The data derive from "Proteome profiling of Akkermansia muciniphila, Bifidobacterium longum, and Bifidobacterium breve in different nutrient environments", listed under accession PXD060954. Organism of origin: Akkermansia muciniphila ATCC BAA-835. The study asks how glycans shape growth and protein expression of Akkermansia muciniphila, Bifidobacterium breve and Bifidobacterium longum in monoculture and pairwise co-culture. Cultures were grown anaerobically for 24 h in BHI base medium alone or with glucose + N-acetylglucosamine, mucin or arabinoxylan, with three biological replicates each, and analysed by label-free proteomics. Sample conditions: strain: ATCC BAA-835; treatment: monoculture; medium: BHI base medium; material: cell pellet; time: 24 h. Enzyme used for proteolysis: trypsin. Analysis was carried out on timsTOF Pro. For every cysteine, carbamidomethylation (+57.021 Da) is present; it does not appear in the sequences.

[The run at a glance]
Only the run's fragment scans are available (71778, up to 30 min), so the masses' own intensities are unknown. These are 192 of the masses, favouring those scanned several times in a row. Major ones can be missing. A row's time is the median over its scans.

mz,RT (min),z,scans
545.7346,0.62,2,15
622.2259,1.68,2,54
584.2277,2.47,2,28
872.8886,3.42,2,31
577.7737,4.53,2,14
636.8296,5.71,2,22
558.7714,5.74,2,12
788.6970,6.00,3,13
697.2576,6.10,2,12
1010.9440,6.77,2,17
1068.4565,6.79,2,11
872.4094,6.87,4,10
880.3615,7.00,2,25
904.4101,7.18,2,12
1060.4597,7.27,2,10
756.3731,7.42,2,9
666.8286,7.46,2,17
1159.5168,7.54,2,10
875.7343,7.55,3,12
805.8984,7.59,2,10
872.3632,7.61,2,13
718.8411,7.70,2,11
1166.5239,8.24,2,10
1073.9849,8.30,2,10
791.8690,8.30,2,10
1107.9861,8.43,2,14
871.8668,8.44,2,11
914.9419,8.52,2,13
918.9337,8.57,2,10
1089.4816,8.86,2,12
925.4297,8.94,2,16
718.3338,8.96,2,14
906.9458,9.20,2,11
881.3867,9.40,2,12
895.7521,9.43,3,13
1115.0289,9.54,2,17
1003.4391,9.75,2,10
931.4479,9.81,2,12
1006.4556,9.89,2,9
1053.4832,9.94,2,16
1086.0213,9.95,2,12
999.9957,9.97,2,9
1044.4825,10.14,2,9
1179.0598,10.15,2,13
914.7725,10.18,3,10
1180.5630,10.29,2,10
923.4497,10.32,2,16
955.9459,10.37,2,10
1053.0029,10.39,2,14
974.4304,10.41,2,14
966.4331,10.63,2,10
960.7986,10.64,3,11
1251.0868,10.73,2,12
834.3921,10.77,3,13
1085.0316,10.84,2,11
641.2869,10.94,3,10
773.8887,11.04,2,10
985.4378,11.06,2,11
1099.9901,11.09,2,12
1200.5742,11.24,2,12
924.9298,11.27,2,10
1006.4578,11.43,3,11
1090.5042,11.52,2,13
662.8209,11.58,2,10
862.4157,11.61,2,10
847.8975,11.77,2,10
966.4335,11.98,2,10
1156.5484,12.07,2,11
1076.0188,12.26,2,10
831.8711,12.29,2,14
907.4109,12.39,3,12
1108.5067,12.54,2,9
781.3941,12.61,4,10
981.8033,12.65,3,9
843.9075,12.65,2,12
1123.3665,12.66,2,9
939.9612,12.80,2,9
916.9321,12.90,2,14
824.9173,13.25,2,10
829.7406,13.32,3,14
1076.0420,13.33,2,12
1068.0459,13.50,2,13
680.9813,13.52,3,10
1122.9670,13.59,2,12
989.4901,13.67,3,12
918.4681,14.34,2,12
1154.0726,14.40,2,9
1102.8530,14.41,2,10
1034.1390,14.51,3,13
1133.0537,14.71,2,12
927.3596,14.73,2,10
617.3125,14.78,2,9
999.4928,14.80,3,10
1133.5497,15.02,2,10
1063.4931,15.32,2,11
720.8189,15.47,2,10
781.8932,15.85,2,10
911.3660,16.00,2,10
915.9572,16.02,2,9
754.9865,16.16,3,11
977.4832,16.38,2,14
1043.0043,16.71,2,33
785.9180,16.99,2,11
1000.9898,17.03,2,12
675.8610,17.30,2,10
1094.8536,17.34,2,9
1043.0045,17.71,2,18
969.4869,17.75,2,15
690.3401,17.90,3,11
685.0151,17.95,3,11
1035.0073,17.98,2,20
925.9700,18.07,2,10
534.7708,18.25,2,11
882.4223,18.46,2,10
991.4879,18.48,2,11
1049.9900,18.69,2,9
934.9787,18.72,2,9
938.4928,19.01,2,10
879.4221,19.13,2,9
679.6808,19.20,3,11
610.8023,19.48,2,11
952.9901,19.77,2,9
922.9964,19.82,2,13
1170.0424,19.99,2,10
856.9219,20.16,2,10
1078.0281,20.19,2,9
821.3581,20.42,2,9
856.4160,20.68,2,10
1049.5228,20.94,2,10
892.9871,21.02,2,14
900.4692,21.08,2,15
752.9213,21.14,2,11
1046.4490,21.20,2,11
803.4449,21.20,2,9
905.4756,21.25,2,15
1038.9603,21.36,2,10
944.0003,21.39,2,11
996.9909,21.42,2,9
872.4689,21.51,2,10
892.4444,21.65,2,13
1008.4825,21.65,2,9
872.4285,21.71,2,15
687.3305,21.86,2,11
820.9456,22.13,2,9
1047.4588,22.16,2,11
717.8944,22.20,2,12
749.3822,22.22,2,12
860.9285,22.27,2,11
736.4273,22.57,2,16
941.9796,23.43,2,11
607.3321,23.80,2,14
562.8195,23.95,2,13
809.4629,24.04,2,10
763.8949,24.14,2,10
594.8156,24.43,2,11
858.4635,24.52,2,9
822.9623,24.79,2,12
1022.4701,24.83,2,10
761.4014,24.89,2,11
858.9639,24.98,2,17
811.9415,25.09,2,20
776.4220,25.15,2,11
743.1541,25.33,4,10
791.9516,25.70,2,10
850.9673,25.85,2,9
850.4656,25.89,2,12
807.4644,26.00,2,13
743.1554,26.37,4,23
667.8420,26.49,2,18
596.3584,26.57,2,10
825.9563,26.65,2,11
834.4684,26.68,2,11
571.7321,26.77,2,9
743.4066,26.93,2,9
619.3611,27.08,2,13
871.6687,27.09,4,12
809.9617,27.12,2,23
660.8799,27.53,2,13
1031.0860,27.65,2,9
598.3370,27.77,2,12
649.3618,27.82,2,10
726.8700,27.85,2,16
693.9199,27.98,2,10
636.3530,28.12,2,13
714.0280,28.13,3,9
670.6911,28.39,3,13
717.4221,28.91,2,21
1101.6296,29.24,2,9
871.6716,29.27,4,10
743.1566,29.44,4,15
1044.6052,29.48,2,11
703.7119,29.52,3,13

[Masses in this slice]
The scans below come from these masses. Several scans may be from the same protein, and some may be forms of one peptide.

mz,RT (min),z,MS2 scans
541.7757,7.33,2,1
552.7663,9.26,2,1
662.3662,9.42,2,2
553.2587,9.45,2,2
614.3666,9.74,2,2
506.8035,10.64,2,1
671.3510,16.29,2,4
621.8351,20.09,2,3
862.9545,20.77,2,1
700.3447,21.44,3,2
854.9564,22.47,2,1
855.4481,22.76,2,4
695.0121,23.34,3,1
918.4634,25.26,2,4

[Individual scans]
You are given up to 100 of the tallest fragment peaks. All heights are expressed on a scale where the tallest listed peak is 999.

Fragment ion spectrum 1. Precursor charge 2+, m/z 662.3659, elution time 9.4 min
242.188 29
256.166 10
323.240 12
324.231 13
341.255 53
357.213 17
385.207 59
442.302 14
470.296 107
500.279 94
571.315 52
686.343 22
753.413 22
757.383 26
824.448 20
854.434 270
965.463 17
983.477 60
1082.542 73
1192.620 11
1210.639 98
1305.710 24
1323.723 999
Proposed peptides:
#1 LKVEPADAPGQAK, probability 0.99
Ions assigned: 242.188: b2; 323.240: b3-18; 324.231: b3-17; 341.255: b3; 357.213: int(KVE); 442.302: a4; 470.296: b4; 500.279: y5; 571.315: y6; 686.343: y7; 753.413: b7; 757.383: y8; 824.448: b8; 854.434: y9; 965.463: y10-18; 983.477: y10; 1082.542: y11; 1192.620: y12-18; 1210.639: y12; 1323.723: precursor

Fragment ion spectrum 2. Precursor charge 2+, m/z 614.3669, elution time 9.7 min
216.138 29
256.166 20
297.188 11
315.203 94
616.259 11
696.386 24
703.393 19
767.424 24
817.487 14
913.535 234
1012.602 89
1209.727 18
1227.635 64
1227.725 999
Proposed peptides:
#1 SKVPLKDELAK, probability 0.90
Ions assigned: 216.138: b2; 297.188: b3-18; 315.203: b3; 703.393: y6; 913.535: y8; 1012.602: y9; 1227.725: precursor

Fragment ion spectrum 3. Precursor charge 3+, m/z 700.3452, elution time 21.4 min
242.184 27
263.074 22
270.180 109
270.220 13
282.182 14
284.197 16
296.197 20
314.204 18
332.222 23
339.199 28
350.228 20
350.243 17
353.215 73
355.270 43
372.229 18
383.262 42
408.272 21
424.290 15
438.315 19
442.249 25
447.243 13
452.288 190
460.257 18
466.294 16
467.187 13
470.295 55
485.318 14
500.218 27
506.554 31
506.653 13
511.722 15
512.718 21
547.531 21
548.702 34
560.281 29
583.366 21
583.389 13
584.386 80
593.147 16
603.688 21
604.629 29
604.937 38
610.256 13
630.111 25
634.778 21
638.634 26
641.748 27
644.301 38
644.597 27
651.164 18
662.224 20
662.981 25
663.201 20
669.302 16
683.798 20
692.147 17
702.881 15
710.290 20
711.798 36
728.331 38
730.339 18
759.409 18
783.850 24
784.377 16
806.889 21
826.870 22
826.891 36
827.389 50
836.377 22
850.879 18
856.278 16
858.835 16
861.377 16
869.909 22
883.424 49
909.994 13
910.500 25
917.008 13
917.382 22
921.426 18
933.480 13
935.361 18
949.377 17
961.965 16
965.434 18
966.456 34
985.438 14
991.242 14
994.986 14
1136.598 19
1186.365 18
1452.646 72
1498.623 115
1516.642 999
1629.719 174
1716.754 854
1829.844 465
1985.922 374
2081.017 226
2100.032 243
Proposed peptides:
#1 IGVLSLPSFYADM(+15.99)EGGDRR, probability 0.99
Ions assigned: 242.184: a3; 270.180: b3; 296.197: int(LSL-18); 314.204: int(LSL); 355.270: a4; 383.262: b4; 452.288: b5-18; 467.187: y8-18^2+; 470.295: b5; 511.722: y9^2+; 560.281: y5; 710.290: y12^2+; 1452.646: y13-64; 1498.623: y13-18; 1516.642: y13; 1629.719: y14; 1716.754: y15; 1829.844: y16; 1985.922: y18

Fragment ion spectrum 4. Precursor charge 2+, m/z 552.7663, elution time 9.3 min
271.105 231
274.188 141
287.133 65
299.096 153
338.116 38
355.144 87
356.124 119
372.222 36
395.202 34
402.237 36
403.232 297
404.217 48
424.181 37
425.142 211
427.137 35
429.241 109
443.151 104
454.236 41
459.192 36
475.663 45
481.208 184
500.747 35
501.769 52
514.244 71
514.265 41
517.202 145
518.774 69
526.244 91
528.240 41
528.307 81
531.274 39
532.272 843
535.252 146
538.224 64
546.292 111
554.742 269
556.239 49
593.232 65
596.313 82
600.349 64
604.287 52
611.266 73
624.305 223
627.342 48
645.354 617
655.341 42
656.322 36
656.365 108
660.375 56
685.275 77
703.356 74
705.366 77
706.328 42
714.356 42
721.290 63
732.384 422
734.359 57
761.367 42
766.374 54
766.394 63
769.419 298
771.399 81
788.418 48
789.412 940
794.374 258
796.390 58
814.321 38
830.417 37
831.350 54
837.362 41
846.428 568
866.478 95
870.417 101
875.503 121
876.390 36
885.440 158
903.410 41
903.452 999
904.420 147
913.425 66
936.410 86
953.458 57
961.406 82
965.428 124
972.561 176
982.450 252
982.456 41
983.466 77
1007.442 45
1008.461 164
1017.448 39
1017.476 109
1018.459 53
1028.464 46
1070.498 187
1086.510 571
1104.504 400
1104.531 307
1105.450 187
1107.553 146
Proposed peptides:
#1 SNGGGSLEEVR, probability 0.99
Ions assigned: 274.188: y2; 299.096: b4-17; 356.124: b5-17; 395.202: y7^2+; 403.232: y3; 443.151: b6-17; 500.747: y10-17^2+; 514.265: y4-18; 532.272: y4; 556.239: b7-17; 627.342: y5-18; 645.354: y5; 685.275: b8-17; 732.384: y6; 771.399: y7-18; 789.412: y7; 814.321: b9-17; 831.350: b9; 846.428: y8; 885.440: y9-18; 903.452: y9; 1017.476: y10; 1104.531: precursor

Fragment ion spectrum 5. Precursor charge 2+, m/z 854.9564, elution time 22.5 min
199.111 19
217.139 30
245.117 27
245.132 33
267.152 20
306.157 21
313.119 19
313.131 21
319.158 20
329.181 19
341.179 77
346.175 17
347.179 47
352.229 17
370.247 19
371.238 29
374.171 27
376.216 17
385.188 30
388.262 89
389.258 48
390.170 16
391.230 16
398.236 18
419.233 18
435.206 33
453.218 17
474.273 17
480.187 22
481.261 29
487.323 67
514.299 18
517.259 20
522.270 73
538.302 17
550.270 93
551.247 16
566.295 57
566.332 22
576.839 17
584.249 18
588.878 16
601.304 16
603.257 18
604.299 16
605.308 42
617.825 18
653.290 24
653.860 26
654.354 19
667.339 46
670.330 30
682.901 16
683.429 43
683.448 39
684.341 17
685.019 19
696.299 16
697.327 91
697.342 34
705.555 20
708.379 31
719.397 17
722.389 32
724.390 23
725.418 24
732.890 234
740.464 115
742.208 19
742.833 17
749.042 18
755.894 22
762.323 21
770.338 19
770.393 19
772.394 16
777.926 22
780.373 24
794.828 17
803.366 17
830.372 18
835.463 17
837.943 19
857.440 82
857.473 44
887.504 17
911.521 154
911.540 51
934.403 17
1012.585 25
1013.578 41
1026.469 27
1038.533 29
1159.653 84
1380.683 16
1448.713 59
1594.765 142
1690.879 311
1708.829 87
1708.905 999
Proposed peptides:
#1 LMTGFFTGNGPVVQIK, probability 0.99
Ions assigned: 217.139: a2; 245.132: b2; 346.175: b3; 370.247: y3-18; 385.188: b4-18; 388.262: y3; 487.323: y4; 550.270: b5; 653.860: y12^2+; 683.448: y6; 697.342: b6; 724.390: y14-17^2+; 732.890: y14^2+; 740.464: y7; 780.373: b7-18; 911.540: y9; 1012.585: y10; 1026.469: b10; 1159.653: y11; 1708.905: precursor

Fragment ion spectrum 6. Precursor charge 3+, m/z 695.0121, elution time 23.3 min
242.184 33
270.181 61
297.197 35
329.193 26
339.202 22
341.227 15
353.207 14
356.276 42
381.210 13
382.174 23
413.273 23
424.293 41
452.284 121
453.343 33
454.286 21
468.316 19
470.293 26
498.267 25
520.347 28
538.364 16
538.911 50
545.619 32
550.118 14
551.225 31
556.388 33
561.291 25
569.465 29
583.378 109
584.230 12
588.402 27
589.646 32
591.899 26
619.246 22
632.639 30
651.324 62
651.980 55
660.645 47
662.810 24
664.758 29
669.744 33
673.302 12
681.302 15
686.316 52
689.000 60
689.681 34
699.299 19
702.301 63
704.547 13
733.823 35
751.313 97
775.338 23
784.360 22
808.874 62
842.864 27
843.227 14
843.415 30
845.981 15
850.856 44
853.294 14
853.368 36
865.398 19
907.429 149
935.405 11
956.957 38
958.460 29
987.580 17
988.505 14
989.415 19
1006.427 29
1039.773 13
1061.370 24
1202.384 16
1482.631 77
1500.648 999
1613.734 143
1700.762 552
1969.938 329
Against scan 3, the neutral mass is about 16.00 Da lighter. The peaks in common include that scan's b3 and b5. Shifted by that mass, divided by the ion's charge: that scan's y12^2+ to 702.301, y13 to 1500.648, y14 to 1613.734, y15 to 1700.762, y18 to 1969.938.
Proposed peptides:
#1 IGVLSLPSFYADMEGGDRR, probability 0.99
Ions assigned: 242.184: a3; 270.181: b3; 382.174: int(FYA); 413.273: int(VLSL); 452.284: b5-18; 470.293: b5; 583.378: b6; 689.000: precursor-18^3+; 702.301: y12^2+; 907.429: y16^2+; 935.405: y8; 956.957: y17^2+; 989.415: y9-17; 1006.427: y9; 1482.631: y13-18; 1500.648: y13; 1613.734: y14; 1700.762: y15; 1969.938: y18

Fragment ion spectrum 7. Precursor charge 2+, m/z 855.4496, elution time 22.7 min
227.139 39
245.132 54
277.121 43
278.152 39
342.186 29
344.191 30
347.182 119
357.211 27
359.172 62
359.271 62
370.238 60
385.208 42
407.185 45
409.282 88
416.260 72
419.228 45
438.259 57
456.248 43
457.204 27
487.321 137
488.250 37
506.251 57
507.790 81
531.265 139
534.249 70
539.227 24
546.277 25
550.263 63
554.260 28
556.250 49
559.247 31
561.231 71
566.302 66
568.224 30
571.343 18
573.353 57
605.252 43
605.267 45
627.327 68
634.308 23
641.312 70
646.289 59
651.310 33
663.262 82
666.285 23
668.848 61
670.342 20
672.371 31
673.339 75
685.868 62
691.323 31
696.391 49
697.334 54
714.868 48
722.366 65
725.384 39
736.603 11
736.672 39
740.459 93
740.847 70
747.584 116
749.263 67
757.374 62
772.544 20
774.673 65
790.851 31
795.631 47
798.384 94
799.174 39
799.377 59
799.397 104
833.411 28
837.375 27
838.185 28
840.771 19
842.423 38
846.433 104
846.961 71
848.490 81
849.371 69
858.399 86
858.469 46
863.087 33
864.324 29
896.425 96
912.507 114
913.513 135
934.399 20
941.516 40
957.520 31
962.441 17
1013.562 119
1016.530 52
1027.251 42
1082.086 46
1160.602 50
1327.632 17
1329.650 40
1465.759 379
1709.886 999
Proposed peptides:
#1 LMTGFFTGN(+0.98)GPVVQIK, probability 0.45
#2 another sequence or form, probability 0.55
Ions assigned: 245.132: b2; 487.321: y4; 550.263: b5; 697.334: b6; 740.459: y7; 798.384: b7; 837.375: b8-18; 846.433: precursor-18^2+; 912.507: y9; 1013.562: y10; 1160.602: y11; 1465.759: y14; 1709.886: precursor

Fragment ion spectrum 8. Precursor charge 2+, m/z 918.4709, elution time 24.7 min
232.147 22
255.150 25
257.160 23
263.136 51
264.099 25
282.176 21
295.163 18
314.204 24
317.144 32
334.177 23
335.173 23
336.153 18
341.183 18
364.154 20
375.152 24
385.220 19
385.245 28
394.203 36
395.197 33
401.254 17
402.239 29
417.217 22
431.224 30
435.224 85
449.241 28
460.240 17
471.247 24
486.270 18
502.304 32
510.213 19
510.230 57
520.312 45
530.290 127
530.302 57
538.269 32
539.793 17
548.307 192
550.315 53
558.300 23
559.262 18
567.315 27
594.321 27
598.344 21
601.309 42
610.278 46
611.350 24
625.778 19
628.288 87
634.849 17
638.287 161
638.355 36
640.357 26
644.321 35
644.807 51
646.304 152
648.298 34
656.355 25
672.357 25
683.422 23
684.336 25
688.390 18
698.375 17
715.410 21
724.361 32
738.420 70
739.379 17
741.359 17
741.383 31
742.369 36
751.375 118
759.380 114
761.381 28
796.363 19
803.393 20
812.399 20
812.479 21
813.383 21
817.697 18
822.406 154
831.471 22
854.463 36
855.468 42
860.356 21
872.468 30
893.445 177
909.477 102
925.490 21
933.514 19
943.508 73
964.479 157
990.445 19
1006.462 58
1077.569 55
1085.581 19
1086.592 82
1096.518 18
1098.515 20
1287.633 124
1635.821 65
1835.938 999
Proposed peptides:
#1 LSASASEILAAALQDYGR, probability 0.90
Ions assigned: 317.144: int(SASA); 341.183: b4-18; 375.152: int(SASE); 395.197: y3; 510.230: y4; 530.290: y10-18^2+; 628.288: b7-18; 638.287: y5; 646.304: b7; 739.379: y14^2+; 741.383: b8-18; 751.375: y6; 759.380: b8; 822.406: y7; 854.463: b9-18; 872.468: b9; 893.445: y8; 909.477: precursor-18^2+; 925.490: b10-18; 943.508: b10; 964.479: y9; 1077.569: y10; 1085.581: b12; 1635.821: y16; 1835.938: precursor
Likely co-fragmented peptide: VYATLPAIFGEDWPQK/2 at m/z 917.97, with 263.136: b2; 334.177: b3; 435.224: b4; 548.307: b5; 558.300: y4; 1006.462: y8; 1287.633: y11

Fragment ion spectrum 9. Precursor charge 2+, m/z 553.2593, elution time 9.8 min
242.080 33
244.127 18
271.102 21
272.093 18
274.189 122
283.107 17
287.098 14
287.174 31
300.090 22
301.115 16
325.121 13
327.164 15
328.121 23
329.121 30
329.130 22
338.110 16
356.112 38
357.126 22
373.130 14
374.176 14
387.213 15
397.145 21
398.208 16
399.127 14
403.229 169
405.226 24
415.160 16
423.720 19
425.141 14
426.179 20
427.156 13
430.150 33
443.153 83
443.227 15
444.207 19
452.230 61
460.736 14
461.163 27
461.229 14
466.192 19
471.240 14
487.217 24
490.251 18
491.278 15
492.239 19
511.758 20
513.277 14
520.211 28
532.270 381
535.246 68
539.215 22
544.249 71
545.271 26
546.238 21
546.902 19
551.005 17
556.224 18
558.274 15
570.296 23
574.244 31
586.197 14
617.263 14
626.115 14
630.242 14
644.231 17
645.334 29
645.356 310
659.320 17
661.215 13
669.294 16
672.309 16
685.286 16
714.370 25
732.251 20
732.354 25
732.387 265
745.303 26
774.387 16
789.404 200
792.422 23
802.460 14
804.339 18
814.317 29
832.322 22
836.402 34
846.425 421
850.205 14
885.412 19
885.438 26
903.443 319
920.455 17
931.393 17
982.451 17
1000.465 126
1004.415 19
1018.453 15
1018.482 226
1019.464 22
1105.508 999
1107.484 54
Against scan 4, the neutral mass is about 0.99 Da heavier. Shared peaks include scan 4's y2, y3, y4, y5, y6, y7, y8 and y9. Shifted by that mass: scan 4's b9 to 832.322, y10 to 1018.482.
Proposed peptides:
#1 SN(+0.98)GGGSLEEVR, probability 0.98
Ions assigned: 242.080: b3-18; 274.189: y2; 287.098: int(N(+0.98)GGG); 403.229: y3; 423.720: y8^2+; 443.153: b6-18; 443.227: y9-18^2+; 452.230: y9^2+; 461.163: b6; 471.240: int(LEEV); 532.270: y4; 544.249: precursor-18^2+; 574.244: b7; 645.356: y5; 685.286: b8-18; 714.370: y6-18; 732.387: y6; 789.404: y7; 804.339: a9; 814.317: b9-18; 832.322: b9; 846.425: y8; 885.438: y9-18; 903.443: y9; 931.393: b10; 1000.465: y10-18; 1018.482: y10; 1105.508: precursor

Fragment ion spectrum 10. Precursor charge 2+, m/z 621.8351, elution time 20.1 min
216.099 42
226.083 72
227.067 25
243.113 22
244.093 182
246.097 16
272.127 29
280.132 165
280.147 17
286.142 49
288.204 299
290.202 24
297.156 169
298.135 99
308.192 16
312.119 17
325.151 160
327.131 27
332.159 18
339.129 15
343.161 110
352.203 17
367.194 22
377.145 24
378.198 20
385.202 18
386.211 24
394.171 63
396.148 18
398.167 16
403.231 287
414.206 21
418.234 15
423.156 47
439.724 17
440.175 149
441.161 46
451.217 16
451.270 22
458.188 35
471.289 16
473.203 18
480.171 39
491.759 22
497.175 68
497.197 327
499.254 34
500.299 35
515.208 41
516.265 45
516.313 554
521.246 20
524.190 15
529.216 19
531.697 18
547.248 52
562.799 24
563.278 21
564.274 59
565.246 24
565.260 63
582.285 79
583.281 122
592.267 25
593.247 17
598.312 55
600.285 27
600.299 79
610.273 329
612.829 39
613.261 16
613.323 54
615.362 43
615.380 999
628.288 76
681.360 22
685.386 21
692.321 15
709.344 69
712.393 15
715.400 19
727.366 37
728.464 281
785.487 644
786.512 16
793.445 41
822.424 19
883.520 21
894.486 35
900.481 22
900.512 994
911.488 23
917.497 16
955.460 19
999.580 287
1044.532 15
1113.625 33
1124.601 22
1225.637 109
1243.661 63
Proposed peptides:
#1 ENVDGLVIDLR, probability 0.99
Ions assigned: 216.099: a2; 226.083: b2-18; 227.067: b2-17; 244.093: b2; 286.142: int(DGL); 288.204: y2; 308.192: y5^2+; 325.151: b3-18; 343.161: b3; 403.231: y3; 440.175: b4-18; 441.161: b4-17; 458.188: b4; 497.197: b5-18; 500.299: y9^2+; 515.208: b5; 516.313: y4; 600.299: a6; 610.273: b6-18; 612.829: precursor-18^2+; 613.323: precursor-17^2+; 615.380: y5; 628.288: b6; 709.344: b7-18; 727.366: b7; 728.464: y6; 785.487: y7; 822.424: b8-18; 900.512: y8; 955.460: b9; 999.580: y9; 1113.625: y10

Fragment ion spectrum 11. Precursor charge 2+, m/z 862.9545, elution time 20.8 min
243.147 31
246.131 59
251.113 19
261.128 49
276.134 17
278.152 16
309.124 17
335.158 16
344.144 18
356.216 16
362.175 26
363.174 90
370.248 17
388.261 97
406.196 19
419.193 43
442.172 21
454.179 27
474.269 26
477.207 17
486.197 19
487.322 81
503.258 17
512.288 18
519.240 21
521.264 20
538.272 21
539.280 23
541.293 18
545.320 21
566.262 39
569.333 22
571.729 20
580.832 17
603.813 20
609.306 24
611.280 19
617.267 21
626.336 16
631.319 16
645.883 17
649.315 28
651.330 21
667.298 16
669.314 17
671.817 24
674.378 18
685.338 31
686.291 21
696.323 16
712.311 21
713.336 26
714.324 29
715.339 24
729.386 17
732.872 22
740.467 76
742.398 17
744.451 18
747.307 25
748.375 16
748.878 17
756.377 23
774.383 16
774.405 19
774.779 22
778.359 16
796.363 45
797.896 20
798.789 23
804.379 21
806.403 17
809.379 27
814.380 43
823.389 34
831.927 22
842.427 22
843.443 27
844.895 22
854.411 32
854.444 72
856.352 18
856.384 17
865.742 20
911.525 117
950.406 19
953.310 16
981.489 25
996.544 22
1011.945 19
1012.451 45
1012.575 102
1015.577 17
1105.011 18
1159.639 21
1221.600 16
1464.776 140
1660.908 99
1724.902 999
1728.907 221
Against scan 5, the neutral mass is about 16.00 Da heavier. The peaks in common include that scan's y3, y4, y7, y9, y10 and y11. Moved by the same mass: that scan's b2 to 261.128, b3 to 362.175, b5 to 566.262, b6 to 713.336.
Proposed peptides:
#1 LM(+15.99)TGFFTGNGPVVQIK, probability 0.99
Ions assigned: 261.128: b2; 362.175: b3; 388.261: y3; 419.193: b4; 487.322: y4; 566.262: b5; 685.338: a6; 713.336: b6; 740.467: y7; 796.363: b7-18; 797.896: y15-17^2+; 806.403: y15^2+; 814.380: b7; 854.444: precursor-17^2+; 911.525: y9; 1012.575: y10; 1159.639: y11; 1464.776: y14; 1724.902: precursor

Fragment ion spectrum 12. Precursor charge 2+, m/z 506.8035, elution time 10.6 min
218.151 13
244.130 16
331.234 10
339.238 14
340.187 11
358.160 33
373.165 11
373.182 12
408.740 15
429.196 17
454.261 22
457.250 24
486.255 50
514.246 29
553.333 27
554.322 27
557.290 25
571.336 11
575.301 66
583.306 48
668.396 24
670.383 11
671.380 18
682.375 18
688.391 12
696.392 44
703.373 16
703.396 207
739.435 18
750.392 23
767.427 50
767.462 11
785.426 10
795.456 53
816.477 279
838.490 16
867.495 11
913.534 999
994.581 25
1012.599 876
Proposed peptides:
#1 VPLKDELAK, probability 0.99
Ions assigned: 218.151: y2; 244.130: int(KD); 331.234: y3; 339.238: int(PLK); 358.160: int(DEL); 408.740: y7^2+; 429.196: int(DELA); 486.255: int(LKDE); 553.333: b5; 557.290: y5-18; 575.301: y5; 583.306: int(PLKDE); 682.375: b6; 696.392: int(PLKDEL); 703.396: y6; 767.462: a7; 795.456: b7; 816.477: y7; 913.534: y8; 1012.599: precursor

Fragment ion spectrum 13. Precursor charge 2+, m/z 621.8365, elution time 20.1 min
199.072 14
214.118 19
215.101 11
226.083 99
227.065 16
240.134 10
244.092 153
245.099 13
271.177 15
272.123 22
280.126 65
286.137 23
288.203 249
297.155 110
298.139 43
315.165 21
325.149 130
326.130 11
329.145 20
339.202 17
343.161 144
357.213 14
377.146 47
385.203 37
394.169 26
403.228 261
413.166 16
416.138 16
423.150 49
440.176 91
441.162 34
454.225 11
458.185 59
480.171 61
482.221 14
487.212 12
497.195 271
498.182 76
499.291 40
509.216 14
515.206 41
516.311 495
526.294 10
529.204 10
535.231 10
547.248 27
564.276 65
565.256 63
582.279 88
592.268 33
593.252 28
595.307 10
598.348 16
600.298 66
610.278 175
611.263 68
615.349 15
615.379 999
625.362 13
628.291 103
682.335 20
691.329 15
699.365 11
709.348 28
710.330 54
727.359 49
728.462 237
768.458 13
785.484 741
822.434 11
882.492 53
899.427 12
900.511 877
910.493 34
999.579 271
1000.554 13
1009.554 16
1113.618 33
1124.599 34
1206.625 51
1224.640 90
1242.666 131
Same precursor as scan 10 and at about the same time. Recurring here: that scan's y3, y4, y5, y6, y7, y8, y9 and y10.
Proposed peptides:
#1 ENVDGLVIDLR, probability 0.99
Ions assigned: 214.118: int(NV); 215.101: int(VD); 226.083: b2-18; 227.065: b2-17; 244.092: b2; 271.177: y2-17; 272.123: int(VDG); 286.137: int(DGL); 288.203: y2; 315.165: a3; 325.149: b3-18; 326.130: b3-17; 329.145: int(NVD); 343.161: b3; 403.228: y3; 440.176: b4-18; 441.162: b4-17; 458.185: b4; 487.212: a5; 497.195: b5-18; 498.182: b5-17; 515.206: b5; 516.311: y4; 598.348: y5-17; 600.298: a6; 610.278: b6-18; 611.263: b6-17; 615.379: y5; 628.291: b6; 699.365: a7; 709.348: b7-18; 710.330: b7-17; 727.359: b7; 728.462: y6; 768.458: y7-17; 785.484: y7; 822.434: b8-18; 882.492: y8-18; 900.511: y8; 999.579: y9; 1113.618: y10; 1242.666: precursor

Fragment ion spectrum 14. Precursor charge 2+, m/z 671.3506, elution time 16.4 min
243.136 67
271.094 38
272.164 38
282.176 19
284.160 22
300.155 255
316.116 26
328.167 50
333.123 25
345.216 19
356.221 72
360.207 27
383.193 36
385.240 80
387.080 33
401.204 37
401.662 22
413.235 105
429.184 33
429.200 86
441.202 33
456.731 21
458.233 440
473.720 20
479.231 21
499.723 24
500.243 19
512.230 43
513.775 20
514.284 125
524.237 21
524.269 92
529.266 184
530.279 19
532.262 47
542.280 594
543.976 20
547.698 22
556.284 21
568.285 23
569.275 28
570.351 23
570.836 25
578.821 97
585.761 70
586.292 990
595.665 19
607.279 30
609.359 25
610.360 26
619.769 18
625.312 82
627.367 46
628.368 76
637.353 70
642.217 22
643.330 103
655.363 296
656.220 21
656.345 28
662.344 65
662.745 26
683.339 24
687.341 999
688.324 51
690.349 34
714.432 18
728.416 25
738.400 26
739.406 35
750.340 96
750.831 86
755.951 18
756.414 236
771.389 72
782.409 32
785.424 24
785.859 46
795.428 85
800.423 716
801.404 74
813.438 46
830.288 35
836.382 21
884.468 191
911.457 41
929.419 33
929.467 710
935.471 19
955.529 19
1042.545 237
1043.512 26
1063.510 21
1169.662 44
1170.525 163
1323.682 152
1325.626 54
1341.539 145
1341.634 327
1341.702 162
Proposed peptides:
#1 GEIIELTGAPEGR, probability 0.99
Ions assigned: 272.164: a3; 300.155: b3; 385.240: a4; 401.204: int(ELTG); 413.235: b4; 441.202: y4-17; 458.233: y4; 514.284: a5; 524.269: b5-18; 529.266: y5; 542.280: b5; 568.285: y6-18; 586.292: y6; 627.367: a6; 637.353: b6-18; 655.363: b6; 662.344: precursor-18^2+; 687.341: y7; 728.416: a7; 738.400: b7-18; 756.414: b7; 782.409: y8-18; 795.428: b8-18; 800.423: y8; 813.438: b8; 884.468: b9; 911.457: y9-18; 929.467: y9; 1042.545: y10; 1341.702: precursor

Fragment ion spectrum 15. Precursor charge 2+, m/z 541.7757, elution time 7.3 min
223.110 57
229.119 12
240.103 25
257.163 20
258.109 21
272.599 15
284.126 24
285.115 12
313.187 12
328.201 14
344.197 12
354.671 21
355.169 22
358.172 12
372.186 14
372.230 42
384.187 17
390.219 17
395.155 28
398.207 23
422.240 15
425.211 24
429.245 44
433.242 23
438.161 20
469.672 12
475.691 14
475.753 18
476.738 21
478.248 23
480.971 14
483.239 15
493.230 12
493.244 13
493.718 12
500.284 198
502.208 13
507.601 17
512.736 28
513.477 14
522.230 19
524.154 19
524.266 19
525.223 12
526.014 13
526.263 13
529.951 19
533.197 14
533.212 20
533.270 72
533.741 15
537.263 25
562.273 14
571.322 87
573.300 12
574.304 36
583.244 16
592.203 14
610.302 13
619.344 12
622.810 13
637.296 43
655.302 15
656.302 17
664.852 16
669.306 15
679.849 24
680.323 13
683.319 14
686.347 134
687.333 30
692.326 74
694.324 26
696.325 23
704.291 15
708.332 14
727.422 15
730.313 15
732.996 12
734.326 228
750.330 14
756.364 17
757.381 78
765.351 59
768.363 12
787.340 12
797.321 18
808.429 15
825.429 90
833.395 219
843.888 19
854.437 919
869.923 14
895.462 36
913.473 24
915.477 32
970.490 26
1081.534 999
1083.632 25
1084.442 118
Against scan 1, the neutral mass is about 241.18 Da lighter. The peaks in common include that scan's y5, y6, y7, y8 and y9. Moved by the same mass: scan 1's b4 to 229.119 (b2 here).
Proposed peptides:
#1 VEPADAPGQAK, probability 0.99
Ions assigned: 229.119: b2; 258.109: int(ADA); 284.126: int(PAD); 328.201: y3-18; 483.239: y10-18^2+; 500.284: y5; 533.270: precursor-17^2+; 571.322: y6; 680.323: b7; 686.347: y7; 757.381: y8; 854.437: y9

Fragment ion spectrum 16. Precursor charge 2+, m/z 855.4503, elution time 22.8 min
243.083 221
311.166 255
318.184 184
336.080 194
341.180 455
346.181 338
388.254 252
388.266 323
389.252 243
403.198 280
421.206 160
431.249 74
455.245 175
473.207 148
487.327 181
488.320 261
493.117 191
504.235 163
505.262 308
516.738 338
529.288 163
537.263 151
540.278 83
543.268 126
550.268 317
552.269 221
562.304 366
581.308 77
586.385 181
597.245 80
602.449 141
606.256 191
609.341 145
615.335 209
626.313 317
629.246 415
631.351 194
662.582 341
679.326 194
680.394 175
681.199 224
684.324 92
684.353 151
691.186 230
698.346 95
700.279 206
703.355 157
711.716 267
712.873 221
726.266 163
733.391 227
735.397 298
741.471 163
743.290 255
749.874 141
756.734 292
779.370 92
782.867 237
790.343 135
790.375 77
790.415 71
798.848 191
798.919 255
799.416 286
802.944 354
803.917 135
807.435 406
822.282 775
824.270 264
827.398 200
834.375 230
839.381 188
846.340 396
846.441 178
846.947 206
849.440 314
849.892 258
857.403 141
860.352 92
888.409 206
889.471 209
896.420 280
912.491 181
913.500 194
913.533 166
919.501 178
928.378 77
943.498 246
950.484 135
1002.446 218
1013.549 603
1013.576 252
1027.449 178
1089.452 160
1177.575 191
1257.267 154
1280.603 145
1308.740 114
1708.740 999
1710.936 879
Against scan 5, the neutral mass is about 0.99 Da heavier. Shared peaks include that scan's b3, b5, y3 and y4. Shifted by that mass, divided by the ion's charge: that scan's b10 to 1027.449, y10 to 1013.576, y14^2+ to 733.391.
Proposed peptides:
#1 LMTGFFTGN(+0.98)GPVVQIK, probability 0.65
#2 another sequence or form, probability 0.35
Ions assigned: 318.184: a3; 346.181: b3; 388.254: y3; 403.198: b4; 487.327: y4; 550.268: b5; 586.385: y5; 679.326: b6-18; 733.391: y14^2+; 798.919: y15^2+; 799.416: y15^2+ 13C; 846.441: precursor-18^2+; 846.947: precursor-17^2+; 1013.576: y10; 1027.449: b10

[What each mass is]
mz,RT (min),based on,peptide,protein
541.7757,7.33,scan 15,VEPADAPGQAK,Carboxyl-terminal protease (B2UM07)
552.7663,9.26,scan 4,SNGGGSLEEVR,Carboxyl-terminal protease (B2UM07)
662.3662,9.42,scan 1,LKVEPADAPGQAK,Carboxyl-terminal protease (B2UM07)
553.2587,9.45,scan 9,SN(+0.98)GGGSLEEVR,Carboxyl-terminal protease (B2UM07)
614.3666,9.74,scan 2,SKVPLKDELAK,Carboxyl-terminal protease (B2UM07)
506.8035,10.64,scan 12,VPLKDELAK,Carboxyl-terminal protease (B2UM07)
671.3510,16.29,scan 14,GEIIELTGAPEGR,Carboxyl-terminal protease (B2UM07)
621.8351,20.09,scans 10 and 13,ENVDGLVIDLR,Carboxyl-terminal protease (B2UM07)
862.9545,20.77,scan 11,LM(+15.99)TGFFTGNGPVVQIK,Carboxyl-terminal protease (B2UM07)
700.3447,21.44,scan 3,IGVLSLPSFYADM(+15.99)EGGDRR,Carboxyl-terminal protease (B2UM07)
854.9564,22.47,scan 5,LMTGFFTGNGPVVQIK,Carboxyl-terminal protease (B2UM07)
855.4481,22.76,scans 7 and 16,LMTGFFTGN(+0.98)GPVVQIK (uncertain),"Carboxyl-terminal protease (B2UM07), if the peptide is right"
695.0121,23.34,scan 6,IGVLSLPSFYADMEGGDRR,Carboxyl-terminal protease (B2UM07)
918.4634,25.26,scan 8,LSASASEILAAALQDYGR,Carboxyl-terminal protease (B2UM07)

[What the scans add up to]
- Scans 1, 2, 3, 4, 5, 6, 8, 9, 10, 11, 12, 13, 14 and 15: 10 peptides of Carboxyl-terminal protease (Amuc_1631, B2UM07). These scans cover residues 339-351, 358-381, 384-402, 417-454 and 483-500 of its 748 residues. Scans 7 and 16 may belong here too.